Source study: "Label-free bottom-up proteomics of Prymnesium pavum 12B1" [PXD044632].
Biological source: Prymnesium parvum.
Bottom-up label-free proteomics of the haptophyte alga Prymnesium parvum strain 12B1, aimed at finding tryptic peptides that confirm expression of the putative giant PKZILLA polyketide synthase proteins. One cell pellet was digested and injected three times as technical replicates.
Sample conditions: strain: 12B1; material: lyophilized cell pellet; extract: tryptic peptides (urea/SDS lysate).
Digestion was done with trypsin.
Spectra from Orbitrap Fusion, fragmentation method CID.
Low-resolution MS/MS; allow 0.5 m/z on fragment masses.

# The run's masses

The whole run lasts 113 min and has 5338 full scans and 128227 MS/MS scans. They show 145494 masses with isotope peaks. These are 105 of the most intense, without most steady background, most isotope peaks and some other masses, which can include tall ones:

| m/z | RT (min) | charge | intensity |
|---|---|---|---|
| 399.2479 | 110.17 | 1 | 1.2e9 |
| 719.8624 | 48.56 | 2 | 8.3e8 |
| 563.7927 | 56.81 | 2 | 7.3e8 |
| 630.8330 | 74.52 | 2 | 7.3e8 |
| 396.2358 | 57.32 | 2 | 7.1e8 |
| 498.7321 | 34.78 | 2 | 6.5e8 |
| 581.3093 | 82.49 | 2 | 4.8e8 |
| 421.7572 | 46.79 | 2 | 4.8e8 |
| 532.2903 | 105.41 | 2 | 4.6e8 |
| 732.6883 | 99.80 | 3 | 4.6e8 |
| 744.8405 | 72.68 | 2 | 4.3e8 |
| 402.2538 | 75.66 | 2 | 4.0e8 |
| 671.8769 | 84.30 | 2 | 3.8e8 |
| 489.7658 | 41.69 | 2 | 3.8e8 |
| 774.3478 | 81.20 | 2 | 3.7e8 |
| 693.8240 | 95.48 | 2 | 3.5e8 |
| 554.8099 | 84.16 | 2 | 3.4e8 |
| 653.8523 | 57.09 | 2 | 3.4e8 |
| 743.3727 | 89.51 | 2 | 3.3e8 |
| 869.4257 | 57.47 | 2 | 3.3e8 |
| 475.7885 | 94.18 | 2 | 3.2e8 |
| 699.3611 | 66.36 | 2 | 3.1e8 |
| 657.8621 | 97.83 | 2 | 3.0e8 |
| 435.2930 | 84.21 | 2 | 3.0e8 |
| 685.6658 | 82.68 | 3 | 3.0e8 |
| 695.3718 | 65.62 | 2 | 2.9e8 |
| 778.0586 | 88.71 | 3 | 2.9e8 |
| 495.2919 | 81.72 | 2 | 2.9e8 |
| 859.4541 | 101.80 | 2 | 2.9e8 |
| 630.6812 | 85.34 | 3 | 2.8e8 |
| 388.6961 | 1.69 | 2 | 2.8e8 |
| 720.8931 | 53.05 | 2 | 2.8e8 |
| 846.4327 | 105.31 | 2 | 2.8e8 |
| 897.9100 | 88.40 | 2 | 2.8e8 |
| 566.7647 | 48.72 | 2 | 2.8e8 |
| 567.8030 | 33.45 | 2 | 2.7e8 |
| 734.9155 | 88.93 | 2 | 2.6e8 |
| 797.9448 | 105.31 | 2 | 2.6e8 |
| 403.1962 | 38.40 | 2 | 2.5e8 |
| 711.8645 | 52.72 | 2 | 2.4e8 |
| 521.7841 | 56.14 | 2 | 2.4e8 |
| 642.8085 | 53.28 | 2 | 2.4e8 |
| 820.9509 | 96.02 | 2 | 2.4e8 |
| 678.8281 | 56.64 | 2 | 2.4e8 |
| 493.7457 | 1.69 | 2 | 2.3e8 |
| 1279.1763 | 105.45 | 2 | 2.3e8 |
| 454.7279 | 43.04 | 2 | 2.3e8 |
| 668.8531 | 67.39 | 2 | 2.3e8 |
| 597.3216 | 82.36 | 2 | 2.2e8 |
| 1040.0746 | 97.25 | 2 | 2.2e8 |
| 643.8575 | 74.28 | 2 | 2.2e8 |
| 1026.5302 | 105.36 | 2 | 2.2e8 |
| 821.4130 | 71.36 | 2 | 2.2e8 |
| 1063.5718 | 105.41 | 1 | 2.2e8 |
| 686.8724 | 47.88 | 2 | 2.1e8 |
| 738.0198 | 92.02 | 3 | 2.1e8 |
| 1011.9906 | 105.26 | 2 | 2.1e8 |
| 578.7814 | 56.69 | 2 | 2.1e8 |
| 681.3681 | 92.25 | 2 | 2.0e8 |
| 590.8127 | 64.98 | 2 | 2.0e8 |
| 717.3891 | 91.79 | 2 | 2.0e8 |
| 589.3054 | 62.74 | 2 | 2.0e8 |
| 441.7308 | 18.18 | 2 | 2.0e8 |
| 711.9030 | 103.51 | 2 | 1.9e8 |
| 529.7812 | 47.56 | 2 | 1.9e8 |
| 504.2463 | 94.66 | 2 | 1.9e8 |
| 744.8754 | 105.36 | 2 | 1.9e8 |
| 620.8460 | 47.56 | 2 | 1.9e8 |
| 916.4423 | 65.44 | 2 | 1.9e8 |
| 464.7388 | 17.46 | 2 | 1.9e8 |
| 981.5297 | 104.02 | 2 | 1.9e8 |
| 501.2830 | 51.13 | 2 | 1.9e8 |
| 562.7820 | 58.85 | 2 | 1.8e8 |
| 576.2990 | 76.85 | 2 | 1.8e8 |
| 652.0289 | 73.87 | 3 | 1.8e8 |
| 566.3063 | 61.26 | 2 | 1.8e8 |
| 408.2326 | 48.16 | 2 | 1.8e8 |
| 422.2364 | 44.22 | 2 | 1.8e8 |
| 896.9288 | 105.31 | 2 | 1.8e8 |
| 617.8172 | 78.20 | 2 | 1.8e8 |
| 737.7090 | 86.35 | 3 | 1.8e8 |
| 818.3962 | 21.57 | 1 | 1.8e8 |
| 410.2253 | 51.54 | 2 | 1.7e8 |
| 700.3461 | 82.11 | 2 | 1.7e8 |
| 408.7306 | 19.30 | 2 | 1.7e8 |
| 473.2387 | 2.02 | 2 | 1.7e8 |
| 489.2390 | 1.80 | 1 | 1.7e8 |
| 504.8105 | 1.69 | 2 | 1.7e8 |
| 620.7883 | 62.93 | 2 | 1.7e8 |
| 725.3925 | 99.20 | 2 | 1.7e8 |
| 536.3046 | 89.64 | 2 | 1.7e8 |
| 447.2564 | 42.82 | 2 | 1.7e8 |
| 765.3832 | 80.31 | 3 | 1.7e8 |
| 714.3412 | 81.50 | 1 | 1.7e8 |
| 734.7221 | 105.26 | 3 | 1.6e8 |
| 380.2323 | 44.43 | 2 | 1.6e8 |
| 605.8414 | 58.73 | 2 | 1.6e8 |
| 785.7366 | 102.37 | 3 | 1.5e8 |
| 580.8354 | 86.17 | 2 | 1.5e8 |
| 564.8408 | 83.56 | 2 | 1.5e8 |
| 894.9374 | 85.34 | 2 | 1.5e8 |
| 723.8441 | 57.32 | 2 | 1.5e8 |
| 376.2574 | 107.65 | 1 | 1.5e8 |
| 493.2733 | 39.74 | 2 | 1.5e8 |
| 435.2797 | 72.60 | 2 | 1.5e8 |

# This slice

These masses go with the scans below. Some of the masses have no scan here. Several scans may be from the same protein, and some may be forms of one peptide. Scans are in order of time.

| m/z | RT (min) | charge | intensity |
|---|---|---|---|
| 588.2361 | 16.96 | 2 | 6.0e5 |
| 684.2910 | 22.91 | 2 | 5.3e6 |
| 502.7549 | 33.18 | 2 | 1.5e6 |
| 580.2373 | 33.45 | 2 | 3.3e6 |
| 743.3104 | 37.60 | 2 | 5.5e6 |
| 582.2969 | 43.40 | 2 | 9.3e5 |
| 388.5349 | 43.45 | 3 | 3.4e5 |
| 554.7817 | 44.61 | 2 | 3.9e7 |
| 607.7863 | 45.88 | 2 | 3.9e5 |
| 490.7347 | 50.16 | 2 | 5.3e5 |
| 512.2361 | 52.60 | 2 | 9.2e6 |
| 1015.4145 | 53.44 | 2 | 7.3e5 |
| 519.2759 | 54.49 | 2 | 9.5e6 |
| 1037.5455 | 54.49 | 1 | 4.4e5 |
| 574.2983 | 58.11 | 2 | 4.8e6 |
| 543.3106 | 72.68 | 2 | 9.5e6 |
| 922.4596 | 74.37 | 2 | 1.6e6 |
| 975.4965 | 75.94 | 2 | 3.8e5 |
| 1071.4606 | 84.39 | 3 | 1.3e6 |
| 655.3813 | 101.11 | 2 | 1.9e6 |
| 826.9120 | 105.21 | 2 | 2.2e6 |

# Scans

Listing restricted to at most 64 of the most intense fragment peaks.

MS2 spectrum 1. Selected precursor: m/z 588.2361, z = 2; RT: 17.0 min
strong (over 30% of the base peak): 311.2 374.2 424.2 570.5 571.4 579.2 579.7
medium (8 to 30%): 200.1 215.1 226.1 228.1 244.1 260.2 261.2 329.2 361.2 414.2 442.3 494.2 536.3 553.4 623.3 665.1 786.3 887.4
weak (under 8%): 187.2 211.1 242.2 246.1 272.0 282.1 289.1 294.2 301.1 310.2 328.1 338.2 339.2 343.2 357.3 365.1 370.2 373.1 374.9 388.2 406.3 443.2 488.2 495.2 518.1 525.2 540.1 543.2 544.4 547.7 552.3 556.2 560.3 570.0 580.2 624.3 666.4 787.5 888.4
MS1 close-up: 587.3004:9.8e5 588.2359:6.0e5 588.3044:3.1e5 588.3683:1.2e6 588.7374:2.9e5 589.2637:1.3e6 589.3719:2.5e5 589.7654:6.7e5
Peaks accounted for:
prec-18^2 579.2
a2 261.2
y4 494.2
y5 623.3
b4 553.4
y7 887.4
b4-17 536.3
b5-17 665.1
y6 786.3
b2-17 272.0
b3-17 373.1
y3 365.1
y5 iso1 624.3
y6 iso1 787.5
y7 iso1 888.4
y2 294.2
y4 iso1 495.2
b2 289.1
Suggested sequence: QC(+57.02)TYEEAM(+15.99)K
Confidence in the match: 99%
Other candidates: none
Protein: J domain-containing protein (AB1Y20_005805, A0AB34J317)

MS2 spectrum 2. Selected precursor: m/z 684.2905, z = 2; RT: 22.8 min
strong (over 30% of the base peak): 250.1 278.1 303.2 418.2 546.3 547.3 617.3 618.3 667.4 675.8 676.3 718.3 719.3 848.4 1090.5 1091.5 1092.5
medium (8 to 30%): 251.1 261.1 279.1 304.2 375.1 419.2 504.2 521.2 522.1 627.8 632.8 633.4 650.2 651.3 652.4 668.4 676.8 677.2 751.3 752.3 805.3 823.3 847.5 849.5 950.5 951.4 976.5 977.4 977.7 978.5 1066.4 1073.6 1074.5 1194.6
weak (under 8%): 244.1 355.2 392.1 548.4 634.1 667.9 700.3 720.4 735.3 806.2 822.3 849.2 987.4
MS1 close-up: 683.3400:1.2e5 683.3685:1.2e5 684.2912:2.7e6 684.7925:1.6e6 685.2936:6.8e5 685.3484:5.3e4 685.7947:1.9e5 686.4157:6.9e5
Peaks accounted for:
y7 718.3
y5 546.3
a2 250.1
y4 418.2
y10 1090.5
y6 617.3
b2 278.1
y3 303.2
y8 847.5
b4 521.2
b5 650.2
y9 976.5
b2-17 261.1
b3-17 375.1
b6 751.3
b7-17 805.3
b8 950.5
y11^2 627.8
b4-17 504.2
b3 392.1
b7-17 iso1 806.2
b7 822.3
y7-18 700.3
Suggested sequence: NYNEETAQDGAR
Confidence in the match: 99%
Other candidates: none
Protein: Proteasome subunit alpha type (AB1Y20_001366, A0AB34K9F0)

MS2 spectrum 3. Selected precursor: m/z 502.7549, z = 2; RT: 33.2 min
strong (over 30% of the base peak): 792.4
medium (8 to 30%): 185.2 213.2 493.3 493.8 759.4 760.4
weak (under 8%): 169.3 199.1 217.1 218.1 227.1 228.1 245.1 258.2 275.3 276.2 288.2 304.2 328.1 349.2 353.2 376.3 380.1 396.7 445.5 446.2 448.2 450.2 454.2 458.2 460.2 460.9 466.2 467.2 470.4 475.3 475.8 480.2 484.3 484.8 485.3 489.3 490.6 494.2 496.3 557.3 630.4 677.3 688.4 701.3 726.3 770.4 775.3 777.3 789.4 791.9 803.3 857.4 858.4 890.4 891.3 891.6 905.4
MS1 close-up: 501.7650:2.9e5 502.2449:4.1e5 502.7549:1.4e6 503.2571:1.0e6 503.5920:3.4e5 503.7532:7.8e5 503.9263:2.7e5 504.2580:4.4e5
Peaks accounted for:
y7 792.4
prec-18^2 493.8
a2 185.2
b2 213.2
a7 759.4
b5 557.3
y3 349.2
y8 891.6
y6 677.3
b3 328.1
b8 858.4
Suggested sequence: IVDNDVMAK
Confidence in the match: 99%
Other candidates: none
Protein: Uncharacterized protein (AB1Y20_022964, A0AB34JF98)

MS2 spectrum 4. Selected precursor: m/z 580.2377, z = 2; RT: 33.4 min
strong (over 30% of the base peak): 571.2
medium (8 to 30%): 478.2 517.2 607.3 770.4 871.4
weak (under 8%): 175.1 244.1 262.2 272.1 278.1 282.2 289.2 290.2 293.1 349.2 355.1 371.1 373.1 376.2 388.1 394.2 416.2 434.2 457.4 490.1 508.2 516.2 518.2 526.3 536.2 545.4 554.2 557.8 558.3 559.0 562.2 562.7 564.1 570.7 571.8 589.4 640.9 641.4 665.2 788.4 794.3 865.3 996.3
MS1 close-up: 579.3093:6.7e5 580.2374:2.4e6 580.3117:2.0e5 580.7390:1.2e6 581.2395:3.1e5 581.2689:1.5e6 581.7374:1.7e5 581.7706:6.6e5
Compared with scan 1, the neutral mass is about 16.00 Da lighter. The peaks in common include scan 1's b2. Moved by the same mass: that scan's y2 to 278.1, y3 to 349.2, y4 to 478.2, y5 to 607.3, y6 to 770.4.
Peaks accounted for:
prec-18^2 571.2
y5 607.3
y4 478.2
y7 871.4
y6 770.4
b4-17 536.2
b3-17 373.1
y3 349.2
b2-17 272.1
b7-17 865.3
b5-17 665.2
y2 278.1
b8-17 996.3
b2 289.2
b6-17 794.3
Suggested sequence: QC(+57.02)TYEEAMK
Confidence in the match: 99%
Other candidates: none
Protein: J domain-containing protein (AB1Y20_005805, A0AB34J317)

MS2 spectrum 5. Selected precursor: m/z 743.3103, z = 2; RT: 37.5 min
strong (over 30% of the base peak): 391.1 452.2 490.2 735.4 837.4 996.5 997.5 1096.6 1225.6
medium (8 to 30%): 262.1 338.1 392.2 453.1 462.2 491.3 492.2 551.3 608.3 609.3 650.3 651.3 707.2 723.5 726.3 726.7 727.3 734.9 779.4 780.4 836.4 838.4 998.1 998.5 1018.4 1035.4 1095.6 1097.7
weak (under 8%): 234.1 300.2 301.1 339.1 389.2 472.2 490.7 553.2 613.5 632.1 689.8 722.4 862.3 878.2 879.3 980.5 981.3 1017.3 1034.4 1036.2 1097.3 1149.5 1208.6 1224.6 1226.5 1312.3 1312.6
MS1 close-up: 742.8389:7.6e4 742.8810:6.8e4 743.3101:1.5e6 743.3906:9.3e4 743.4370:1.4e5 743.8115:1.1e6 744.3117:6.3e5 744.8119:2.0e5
Peaks accounted for:
y9 996.5
y3 452.2
b3 391.1
b4 490.2
y8 836.4
y5 608.3
b2 262.1
b5 650.3
y2 338.1
a4 462.2
y10 1095.6
y7 779.4
b6 707.2
b5 iso1 651.3
b3 iso1 392.2
y4 551.3
b10 1034.4
y6 722.4
y11 1224.6
b5-18 632.1
b4-18 472.2
b8 878.2
a2 234.1
Suggested sequence: TC(+57.02)EVC(+57.02)GGNGVNYR
Confidence in the match: 99%
Other candidates: none
Protein: J domain-containing protein (AB1Y20_005805, A0AB34J317)

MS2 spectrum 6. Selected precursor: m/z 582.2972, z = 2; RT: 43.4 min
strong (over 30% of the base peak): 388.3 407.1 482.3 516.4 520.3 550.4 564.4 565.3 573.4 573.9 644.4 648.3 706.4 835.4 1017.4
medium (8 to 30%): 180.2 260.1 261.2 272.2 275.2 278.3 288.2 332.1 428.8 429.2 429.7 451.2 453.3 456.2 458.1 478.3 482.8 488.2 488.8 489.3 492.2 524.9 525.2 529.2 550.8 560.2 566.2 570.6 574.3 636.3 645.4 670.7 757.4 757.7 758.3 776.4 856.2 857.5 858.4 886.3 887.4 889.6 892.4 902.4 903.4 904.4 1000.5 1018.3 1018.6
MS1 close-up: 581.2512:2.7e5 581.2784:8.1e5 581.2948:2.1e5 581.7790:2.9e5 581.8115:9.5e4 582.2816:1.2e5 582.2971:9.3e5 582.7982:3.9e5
Peaks accounted for:
prec-18^2 573.4
y5 644.4
b9 1017.4
y4 516.4
b4 407.1
b5 520.3
y3 388.3
b6 648.3
b8 889.6
y7 904.4
b7 776.4
y5 iso1 645.4
b3 260.1
y6 757.4
b9-17 1000.5
y2 275.2
b9 iso1 1018.3
Suggested sequence: MGAM(+15.99)IQQLQK
Confidence in the match: 98%
Other candidates: none
Protein: J domain-containing protein (AB1Y20_005805, A0AB34J317)

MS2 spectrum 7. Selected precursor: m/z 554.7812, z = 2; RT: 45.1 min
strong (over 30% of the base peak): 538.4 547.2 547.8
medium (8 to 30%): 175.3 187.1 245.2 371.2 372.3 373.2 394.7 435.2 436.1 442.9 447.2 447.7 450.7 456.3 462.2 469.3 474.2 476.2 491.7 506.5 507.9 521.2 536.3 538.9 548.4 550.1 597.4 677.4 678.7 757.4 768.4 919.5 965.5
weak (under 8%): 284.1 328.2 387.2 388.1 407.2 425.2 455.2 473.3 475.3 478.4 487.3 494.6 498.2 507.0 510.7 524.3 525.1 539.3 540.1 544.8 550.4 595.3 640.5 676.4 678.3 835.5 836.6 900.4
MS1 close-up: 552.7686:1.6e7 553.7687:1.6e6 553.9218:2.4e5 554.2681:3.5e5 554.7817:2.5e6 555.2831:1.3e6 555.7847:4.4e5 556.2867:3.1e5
Peaks accounted for: no assignments
Suggested sequence: none found

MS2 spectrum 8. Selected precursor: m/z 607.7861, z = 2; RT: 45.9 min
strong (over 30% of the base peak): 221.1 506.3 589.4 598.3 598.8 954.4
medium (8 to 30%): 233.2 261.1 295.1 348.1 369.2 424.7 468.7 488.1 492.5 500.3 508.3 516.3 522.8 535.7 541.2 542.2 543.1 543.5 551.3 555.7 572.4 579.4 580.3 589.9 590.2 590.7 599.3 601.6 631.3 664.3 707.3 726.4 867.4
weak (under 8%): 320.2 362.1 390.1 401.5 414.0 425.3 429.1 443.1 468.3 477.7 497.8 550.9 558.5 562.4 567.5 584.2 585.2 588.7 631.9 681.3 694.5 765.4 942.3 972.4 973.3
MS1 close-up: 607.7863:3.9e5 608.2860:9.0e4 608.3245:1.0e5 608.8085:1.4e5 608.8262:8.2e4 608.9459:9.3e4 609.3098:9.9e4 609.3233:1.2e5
Peaks accounted for:
prec-18^2 598.8
y9 954.4
a2 233.2
b2 261.1
y7 707.3
y8 867.4
b3 348.1
y10^2 551.3
a3 320.2
y9^2 477.7
Suggested sequence: LFSC(+57.02)VSSDTAK
Confidence in the match: 98%
Other candidates: none
Protein: Uncharacterized protein (AB1Y20_012328, A0AB34IQX3)

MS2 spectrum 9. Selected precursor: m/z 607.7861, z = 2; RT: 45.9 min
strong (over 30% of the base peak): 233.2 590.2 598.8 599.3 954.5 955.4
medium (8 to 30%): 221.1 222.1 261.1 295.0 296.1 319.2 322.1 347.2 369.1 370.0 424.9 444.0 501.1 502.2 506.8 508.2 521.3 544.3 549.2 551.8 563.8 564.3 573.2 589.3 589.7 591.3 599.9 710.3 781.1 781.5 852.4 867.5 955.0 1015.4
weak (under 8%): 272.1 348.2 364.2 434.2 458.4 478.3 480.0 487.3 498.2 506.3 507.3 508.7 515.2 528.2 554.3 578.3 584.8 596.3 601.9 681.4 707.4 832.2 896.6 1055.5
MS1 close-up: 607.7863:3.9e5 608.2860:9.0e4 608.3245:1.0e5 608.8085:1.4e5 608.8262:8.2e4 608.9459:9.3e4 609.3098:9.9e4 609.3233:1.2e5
Same precursor as scan 8 and at about the same time. Recurring here: that scan's b2, y7, y8 and y9.
Peaks accounted for:
prec-18^2 598.8
y9 954.5
a2 233.2
b7 781.5
b2 261.1
b4 508.2
b5-18 589.3
y8 867.5
y3 319.2
y5 521.3
y7 707.4
b8 896.6
Suggested sequence: LFSC(+57.02)VSSDTAK
Confidence in the match: 99%
Other candidates: none
Protein: Uncharacterized protein (AB1Y20_012328, A0AB34IQX3)

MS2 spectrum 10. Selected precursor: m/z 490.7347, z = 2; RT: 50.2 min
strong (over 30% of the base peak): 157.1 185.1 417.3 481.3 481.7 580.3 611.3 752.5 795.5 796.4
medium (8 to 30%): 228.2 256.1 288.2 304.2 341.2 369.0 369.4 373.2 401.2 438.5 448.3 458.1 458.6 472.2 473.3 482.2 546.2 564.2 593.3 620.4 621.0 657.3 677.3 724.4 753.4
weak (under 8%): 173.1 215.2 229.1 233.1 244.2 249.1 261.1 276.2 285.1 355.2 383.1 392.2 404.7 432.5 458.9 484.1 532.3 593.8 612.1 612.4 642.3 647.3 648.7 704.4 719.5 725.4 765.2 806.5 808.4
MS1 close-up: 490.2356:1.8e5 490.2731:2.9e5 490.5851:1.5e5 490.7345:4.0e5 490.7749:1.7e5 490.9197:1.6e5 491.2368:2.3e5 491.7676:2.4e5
Peaks accounted for:
y4 580.3
prec-18^2 481.3
y3 417.3
y1-18 157.1
b4 401.2
b3 288.2
a4 373.2
y2 304.2
b5 564.2
b6 677.3
y6 808.4
b7 806.5
b2 173.1
b4-18 383.1
y6^2 404.7
Suggested sequence: GDDLYIER
Confidence in the match: 99%
Other candidates: none
Protein: J domain-containing protein (AB1Y20_005805, A0AB34J317)

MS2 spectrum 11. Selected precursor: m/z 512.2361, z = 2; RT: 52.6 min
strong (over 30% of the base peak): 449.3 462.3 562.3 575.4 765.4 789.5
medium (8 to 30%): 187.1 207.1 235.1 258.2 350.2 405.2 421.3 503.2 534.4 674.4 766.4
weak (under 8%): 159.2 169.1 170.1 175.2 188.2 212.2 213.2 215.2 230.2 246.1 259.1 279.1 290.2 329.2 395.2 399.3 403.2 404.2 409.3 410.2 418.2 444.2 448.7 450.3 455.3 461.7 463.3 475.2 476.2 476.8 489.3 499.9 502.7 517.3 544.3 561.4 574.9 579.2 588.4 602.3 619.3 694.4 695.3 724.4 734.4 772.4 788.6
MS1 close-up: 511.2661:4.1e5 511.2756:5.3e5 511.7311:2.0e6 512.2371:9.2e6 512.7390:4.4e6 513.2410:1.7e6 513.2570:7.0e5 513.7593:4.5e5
Peaks accounted for:
y4 462.3
b5 562.3
y5 575.4
y7 789.5
b4 449.3
b3 350.2
y6 674.4
a2 207.1
a4 421.3
prec-18^2 503.2
b2 235.1
a5 534.4
y3 405.2
y2 290.2
b6 619.3
b7 734.4
b5-18 544.3
y8^2 476.8
y4 iso1 463.3
b4 iso1 450.3
Suggested sequence: AYDVLGDDR
Confidence in the match: 99%
Other candidates: none
Protein: J domain-containing protein (AB1Y20_005805, A0AB34J317)

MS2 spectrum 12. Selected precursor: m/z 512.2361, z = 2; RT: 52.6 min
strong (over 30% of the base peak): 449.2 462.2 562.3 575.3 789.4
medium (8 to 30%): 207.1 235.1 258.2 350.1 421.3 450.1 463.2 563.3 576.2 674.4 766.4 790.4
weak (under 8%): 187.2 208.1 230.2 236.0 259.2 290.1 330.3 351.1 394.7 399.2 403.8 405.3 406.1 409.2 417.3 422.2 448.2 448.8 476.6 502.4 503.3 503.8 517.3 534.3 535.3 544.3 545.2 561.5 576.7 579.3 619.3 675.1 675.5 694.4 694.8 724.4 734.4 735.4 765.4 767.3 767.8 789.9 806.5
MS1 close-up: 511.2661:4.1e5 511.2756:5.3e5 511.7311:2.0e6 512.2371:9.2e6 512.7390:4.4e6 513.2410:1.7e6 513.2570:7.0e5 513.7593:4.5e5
Same precursor as scan 11 and at about the same time. Shared peaks include scan 11's b6, b7, y2, y3, y4, y5, y6 and y7.
Peaks accounted for:
y4 462.2
b5 562.3
y5 575.3
b4 449.2
y7 789.4
b5 iso1 563.3
b3 350.1
y4 iso1 463.2
a2 207.1
y5 iso1 576.2
y6 674.4
a4 421.3
b2 235.1
b4 iso1 450.1
y3 405.3
a5 534.3
y2 290.1
b6 619.3
prec-18^2 503.3
b3 iso1 351.1
b5-18 544.3
b7 734.4
y3 iso1 406.1
b7 iso1 735.4
Suggested sequence: AYDVLGDDR
Confidence in the match: 99%
Other candidates: none
Protein: J domain-containing protein (AB1Y20_005805, A0AB34J317)

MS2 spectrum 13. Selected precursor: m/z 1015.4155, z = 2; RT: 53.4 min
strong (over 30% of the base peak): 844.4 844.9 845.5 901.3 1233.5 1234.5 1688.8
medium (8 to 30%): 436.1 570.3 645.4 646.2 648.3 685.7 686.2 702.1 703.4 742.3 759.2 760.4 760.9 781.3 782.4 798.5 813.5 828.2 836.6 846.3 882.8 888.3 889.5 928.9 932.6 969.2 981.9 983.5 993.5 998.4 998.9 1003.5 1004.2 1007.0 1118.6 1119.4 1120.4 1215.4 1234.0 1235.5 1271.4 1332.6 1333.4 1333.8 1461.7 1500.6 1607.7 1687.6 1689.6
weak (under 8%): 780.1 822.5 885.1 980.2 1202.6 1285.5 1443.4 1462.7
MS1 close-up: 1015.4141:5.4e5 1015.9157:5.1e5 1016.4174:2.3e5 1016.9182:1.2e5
Peaks accounted for:
y18^2 844.4
y19^2 901.3
y14 1233.5
y15 1332.6
y14-18 1215.4
y15 iso1 1333.4
y18 1687.6
y10 759.2
y7-18 570.3
y9 702.1
y16 1461.7
y11 888.3
y8 645.4
y13 1118.6
y12 1003.5
y10-17 742.3
b11 1271.4
y16 iso1 1462.7
y16-18 1443.4
Suggested sequence: DNLPEEVDDDEGGGGGGGGQR
Confidence in the match: 99%
Other candidates: none
Protein: J domain-containing protein (AB1Y20_005805, A0AB34J317)

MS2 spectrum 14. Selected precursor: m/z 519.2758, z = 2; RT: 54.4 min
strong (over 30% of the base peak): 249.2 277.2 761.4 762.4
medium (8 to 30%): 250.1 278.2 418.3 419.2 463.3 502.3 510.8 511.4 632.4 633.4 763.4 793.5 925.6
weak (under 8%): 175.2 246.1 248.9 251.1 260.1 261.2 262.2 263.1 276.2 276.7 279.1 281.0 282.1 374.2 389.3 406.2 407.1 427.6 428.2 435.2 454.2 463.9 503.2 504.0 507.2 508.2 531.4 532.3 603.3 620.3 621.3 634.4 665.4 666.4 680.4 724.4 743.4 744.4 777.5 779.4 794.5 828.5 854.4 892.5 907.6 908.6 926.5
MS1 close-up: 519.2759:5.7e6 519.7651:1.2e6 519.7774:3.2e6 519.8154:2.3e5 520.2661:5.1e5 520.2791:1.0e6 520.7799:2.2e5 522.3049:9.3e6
Peaks accounted for:
a2 249.2
b2 277.2
y7 761.4
y6 632.4
y4 418.3
b3 406.2
y7-17 744.4
y5 531.4
b5 620.3
y2 262.2
b4 507.2
y7-18 743.4
Suggested sequence: LYETLGVDK
Confidence in the match: 99%
Other candidates: none
Protein: J domain-containing protein (AB1Y20_005805, A0AB34J317)

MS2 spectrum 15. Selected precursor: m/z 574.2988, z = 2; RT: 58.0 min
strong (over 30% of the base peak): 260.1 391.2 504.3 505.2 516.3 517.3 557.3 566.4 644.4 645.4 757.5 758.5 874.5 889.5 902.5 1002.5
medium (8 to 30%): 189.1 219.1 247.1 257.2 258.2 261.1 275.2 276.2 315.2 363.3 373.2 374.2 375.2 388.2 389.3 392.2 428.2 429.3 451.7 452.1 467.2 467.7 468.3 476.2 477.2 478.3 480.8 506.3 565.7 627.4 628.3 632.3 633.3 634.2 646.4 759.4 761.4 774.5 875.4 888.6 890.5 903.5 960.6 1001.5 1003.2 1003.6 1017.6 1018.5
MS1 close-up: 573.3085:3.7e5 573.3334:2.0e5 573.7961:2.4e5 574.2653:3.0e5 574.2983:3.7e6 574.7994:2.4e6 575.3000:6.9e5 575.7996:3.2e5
Relative to scan 6, the neutral mass is about 16.00 Da lighter. Recurring here: that scan's b3, y2, y3, y4, y5 and y6. Shifted by that mass: that scan's b4 to 391.2, b5 to 504.3, b6 to 632.3, b9 to 1001.5, y7 to 888.6.
Peaks accounted for:
y5 644.4
b3 260.1
y6 757.5
b5 504.3
y4 516.3
b4 391.2
y7 888.6
y2 275.2
y3 388.2
y2-17 258.2
b2 189.1
b6 632.3
b4-18 373.2
a4 363.3
y5-17 627.4
b9 1001.5
y2-18 257.2
Suggested sequence: MGAMIQQLQK
Confidence in the match: 99%
Other candidates: none
Protein: J domain-containing protein (AB1Y20_005805, A0AB34J317)

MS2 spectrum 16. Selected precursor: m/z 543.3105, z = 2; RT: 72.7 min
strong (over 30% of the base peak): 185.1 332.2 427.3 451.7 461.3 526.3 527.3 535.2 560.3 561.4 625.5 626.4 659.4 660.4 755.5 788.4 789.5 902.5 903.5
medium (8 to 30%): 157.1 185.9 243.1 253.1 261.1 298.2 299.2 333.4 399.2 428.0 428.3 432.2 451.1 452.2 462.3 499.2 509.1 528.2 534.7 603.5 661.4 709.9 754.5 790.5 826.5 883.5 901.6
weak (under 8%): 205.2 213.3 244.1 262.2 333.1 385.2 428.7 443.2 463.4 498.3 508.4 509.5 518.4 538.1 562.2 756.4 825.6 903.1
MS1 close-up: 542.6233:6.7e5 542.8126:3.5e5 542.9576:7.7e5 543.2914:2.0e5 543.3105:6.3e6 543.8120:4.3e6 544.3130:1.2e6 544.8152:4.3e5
Peaks accounted for:
y6 560.3
b5 526.3
b4 427.3
y7 659.4
b2 185.1
y4 332.2
y5 461.3
y8 788.4
b6 625.5
b3 298.2
y9 901.6
y3 261.1
y3-18 243.1
a4 399.2
a2 157.1
b7 754.5
y9-18 883.5
a5 498.3
b5-18 508.4
y5-18 443.2
b8 825.6
Suggested sequence: ALLEVVEAGGK
Confidence in the match: 99%
Other candidates: none
Protein: Proteasome subunit alpha type (AB1Y20_001366, A0AB34K9F0)

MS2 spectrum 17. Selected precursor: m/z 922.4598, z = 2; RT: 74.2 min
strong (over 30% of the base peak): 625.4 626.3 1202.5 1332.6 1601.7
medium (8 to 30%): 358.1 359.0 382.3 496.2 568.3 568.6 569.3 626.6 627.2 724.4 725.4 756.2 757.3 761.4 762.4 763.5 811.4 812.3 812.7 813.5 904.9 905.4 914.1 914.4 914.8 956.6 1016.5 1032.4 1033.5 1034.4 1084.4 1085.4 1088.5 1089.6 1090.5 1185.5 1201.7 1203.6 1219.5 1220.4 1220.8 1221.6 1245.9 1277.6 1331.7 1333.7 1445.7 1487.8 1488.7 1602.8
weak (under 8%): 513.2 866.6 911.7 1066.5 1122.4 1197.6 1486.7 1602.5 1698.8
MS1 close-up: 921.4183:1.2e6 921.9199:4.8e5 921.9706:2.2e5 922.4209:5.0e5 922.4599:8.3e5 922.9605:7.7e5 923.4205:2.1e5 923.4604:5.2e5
Peaks accounted for:
y6 625.4
y6 iso1 626.3
b12-17 1202.5
y13 1331.7
y3 358.1
y7 724.4
y5 568.3
b12-17 iso1 1203.6
b4-18 382.3
y8 811.4
y11 1084.4
b10 1033.5
b12 1219.5
b5-17 496.2
b10-17 1016.5
y11 iso1 1085.4
y11-18 1066.5
b5 513.2
b15 1486.7
Suggested sequence: ANITLSC(+57.02)EGSSVGPLNPK
Confidence in the match: 90%
Other candidates: none
Protein: Altered inheritance of mitochondria protein 24, mitochondrial (AB1Y20_017561, A0AB34JKW5)

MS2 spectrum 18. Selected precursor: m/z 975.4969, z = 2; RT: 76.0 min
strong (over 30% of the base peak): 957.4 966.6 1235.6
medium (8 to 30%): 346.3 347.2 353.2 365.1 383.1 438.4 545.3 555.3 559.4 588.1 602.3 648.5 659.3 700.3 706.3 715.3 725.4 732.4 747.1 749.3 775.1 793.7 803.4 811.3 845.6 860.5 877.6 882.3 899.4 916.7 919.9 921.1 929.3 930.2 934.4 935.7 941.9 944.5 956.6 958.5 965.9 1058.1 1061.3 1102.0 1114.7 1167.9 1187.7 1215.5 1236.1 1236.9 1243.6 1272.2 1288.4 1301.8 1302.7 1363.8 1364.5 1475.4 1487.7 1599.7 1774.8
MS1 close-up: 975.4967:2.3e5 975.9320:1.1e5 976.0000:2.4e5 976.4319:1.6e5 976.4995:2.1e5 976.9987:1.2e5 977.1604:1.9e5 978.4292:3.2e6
Peaks accounted for:
y11 1235.6
prec-18^2 966.6
y8 877.6
b11 1187.7
y12 1363.8
y6 648.5
y3-18 347.2
y8-17 860.5
y5-18 or a6 559.4
b7 715.3
Suggested sequence: ADTLSVKPTC(+57.02)NDAVLFAK
Confidence in the match: 90%
Other candidates: none
Protein: Uncharacterized protein (AB1Y20_009548, A0AB34K6T9)

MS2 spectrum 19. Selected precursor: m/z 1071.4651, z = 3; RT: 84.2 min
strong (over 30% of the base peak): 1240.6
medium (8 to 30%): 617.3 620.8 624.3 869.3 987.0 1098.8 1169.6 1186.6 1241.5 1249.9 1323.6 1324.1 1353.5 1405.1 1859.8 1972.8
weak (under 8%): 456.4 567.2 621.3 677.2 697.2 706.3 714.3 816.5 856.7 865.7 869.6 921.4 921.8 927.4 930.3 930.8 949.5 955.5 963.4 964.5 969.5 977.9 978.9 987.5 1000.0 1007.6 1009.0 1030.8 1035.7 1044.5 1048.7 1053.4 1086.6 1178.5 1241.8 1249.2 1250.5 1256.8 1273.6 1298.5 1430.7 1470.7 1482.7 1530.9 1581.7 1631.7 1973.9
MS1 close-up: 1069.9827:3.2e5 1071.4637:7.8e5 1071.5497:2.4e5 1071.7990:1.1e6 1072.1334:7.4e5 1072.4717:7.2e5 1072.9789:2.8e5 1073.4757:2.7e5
Peaks accounted for:
y13 1240.6
y13^2 620.8
b19^2 987.0
b19 1972.8
y27^2 1323.6
y28^2 1405.1
y26^2 1249.9
y13 iso1 1241.5
y6 617.3
b18 1859.8
y14 1353.5
y22^2 1098.8
b9-18 927.4
y9-17 955.5
b6 714.3
y21^2 1048.7
y11 1086.6
y16 1581.7
b16^2 816.5
b5 567.2
b19 iso1 1973.9
b19-18^2 977.9
y15 1482.7
b6-17 697.2
b20^2 1035.7
b16 1631.7
y29^2 1470.7
b25^2 1249.2
Suggested sequence: SGQMYFGSSATGDRGEVELPGGGQQVGMDSHA
Confidence in the match: 90%
Other candidates: none
Protein: Uncharacterized protein (AB1Y20_009548, A0AB34K6T9)

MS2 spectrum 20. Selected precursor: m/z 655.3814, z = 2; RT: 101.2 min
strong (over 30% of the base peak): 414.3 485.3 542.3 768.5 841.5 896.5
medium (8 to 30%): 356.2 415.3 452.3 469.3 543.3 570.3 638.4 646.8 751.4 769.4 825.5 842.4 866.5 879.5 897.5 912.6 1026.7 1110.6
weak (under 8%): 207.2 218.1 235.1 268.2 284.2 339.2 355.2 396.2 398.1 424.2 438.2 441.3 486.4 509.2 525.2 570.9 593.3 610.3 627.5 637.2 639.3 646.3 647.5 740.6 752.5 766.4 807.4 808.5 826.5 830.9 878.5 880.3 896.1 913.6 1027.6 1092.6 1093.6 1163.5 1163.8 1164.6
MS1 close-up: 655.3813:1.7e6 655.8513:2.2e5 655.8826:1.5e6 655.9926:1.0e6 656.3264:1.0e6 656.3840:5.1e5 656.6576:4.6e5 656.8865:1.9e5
Peaks accounted for:
y6 542.3
y4 414.3
b7 768.5
b9 896.5
y8 841.5
y5 485.3
y7-17 or b6-17 638.4
b5 469.3
b9 iso1 897.5
b7-17 751.4
y6 iso1 543.3
y10 1026.7
y8 iso1 842.4
y4 iso1 415.3
y9 912.6
b7 iso1 769.4
b9-17 879.5
y11^2 570.3
b8 825.5
b5-17 452.3
b11 1092.6
b7-17 iso1 752.5
b3 284.2
y10 iso1 1027.6
a5 441.3
y5 iso1 486.4
b9-18 878.5
y2 218.1
b8-17 808.5
y6-17 525.2
y9 iso1 913.6
b11 iso1 1093.6
b9-17 iso1 880.3
b4 398.1
Suggested sequence: GLINAWLGAPVAK
Confidence in the match: 99%
Other candidates: none
Protein: Uncharacterized protein (AB1Y20_022964, A0AB34JF98)

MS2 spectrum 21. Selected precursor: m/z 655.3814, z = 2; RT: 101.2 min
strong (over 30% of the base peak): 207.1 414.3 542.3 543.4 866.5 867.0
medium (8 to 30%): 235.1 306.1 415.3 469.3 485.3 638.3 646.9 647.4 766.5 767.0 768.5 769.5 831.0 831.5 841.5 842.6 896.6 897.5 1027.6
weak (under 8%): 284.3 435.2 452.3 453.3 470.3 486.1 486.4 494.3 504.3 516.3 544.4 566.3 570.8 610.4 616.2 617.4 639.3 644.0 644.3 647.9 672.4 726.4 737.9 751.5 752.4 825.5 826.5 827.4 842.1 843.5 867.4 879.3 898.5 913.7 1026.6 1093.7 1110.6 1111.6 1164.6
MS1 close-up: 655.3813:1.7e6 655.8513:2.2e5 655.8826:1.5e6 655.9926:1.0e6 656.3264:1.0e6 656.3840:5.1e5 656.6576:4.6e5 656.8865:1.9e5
Same precursor as scan 20 and at about the same time. Shared peaks include scan 20's b7, b8, b9, y4, y5, y6, y8 and y10.
Peaks accounted for:
y6 542.3
y4 414.3
b6-17 638.3
b7 768.5
y5 485.3
b5 469.3
b9 896.6
y8 841.5
b6-17 iso1 639.3
y10 1026.6
b5-17 452.3
b3 284.3
b8 825.5
Suggested sequence: GLINAWLGAPVAK
Confidence in the match: 99%
Other candidates: none
Protein: Uncharacterized protein (AB1Y20_022964, A0AB34JF98)

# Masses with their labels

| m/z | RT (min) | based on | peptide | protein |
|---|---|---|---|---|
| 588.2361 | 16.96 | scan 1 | QC(+57.02)TYEEAM(+15.99)K | J domain-containing protein (A0AB34J317) |
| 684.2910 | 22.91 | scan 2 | NYNEETAQDGAR | Proteasome subunit alpha type (A0AB34K9F0) |
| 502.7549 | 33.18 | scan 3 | IVDNDVMAK | Uncharacterized protein (A0AB34JF98) |
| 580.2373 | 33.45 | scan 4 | QC(+57.02)TYEEAMK | J domain-containing protein (A0AB34J317) |
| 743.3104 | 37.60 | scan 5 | TC(+57.02)EVC(+57.02)GGNGVNYR | J domain-containing protein (A0AB34J317) |
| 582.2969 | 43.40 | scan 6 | MGAM(+15.99)IQQLQK | J domain-containing protein (A0AB34J317) |
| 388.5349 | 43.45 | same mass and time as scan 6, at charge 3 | MGAM(+15.99)IQQLQK | J domain-containing protein (A0AB34J317) |
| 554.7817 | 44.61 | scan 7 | unknown | - |
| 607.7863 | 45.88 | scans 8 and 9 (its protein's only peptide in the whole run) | LFSC(+57.02)VSSDTAK | Uncharacterized protein (A0AB34IQX3) (rests on one peptide) |
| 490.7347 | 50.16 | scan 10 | GDDLYIER | J domain-containing protein (A0AB34J317) |
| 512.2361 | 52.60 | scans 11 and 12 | AYDVLGDDR | J domain-containing protein (A0AB34J317) |
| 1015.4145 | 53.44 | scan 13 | DNLPEEVDDDEGGGGGGGGQR | J domain-containing protein (A0AB34J317) |
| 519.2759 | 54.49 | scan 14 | LYETLGVDK | J domain-containing protein (A0AB34J317) |
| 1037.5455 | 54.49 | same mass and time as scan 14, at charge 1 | LYETLGVDK | J domain-containing protein (A0AB34J317) |
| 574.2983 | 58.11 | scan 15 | MGAMIQQLQK | J domain-containing protein (A0AB34J317) |
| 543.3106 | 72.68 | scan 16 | ALLEVVEAGGK | Proteasome subunit alpha type (A0AB34K9F0) |
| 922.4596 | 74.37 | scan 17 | ANITLSC(+57.02)EGSSVGPLNPK | Altered inheritance of mitochondria protein 24, mitochondrial (A0AB34JKW5) |
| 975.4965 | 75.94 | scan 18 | ADTLSVKPTC(+57.02)NDAVLFAK | Uncharacterized protein (A0AB34K6T9) |
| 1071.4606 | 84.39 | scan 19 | SGQMYFGSSATGDRGEVELPGGGQQVGMDSHA | Uncharacterized protein (A0AB34K6T9) |
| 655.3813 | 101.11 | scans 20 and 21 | GLINAWLGAPVAK | Uncharacterized protein (A0AB34JF98) |
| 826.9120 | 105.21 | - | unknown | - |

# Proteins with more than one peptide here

- Scans 1, 4, 5, 6, 10, 11, 12, 13, 14 and 15: 7 peptides of J domain-containing protein (AB1Y20_005805, A0AB34J317). These scans cover residues 65-73, 108-116, 214-236, 291-298, 401-409 and 510-530 of its 536 residues.
- Scans 2 and 16: 2 peptides of Proteasome subunit alpha type (AB1Y20_001366, A0AB34K9F0). These scans cover residues 176-187 and 192-202 of its 247 residues.
- Scans 3, 20 and 21: 2 peptides of Uncharacterized protein (AB1Y20_022964, A0AB34JF98). These scans cover residues 99-111 and 157-165 of its 198 residues.
- Scans 18 and 19: 2 peptides of Uncharacterized protein (AB1Y20_009548, A0AB34K6T9). These scans cover residues 275-292 and 445-476 of its 476 residues.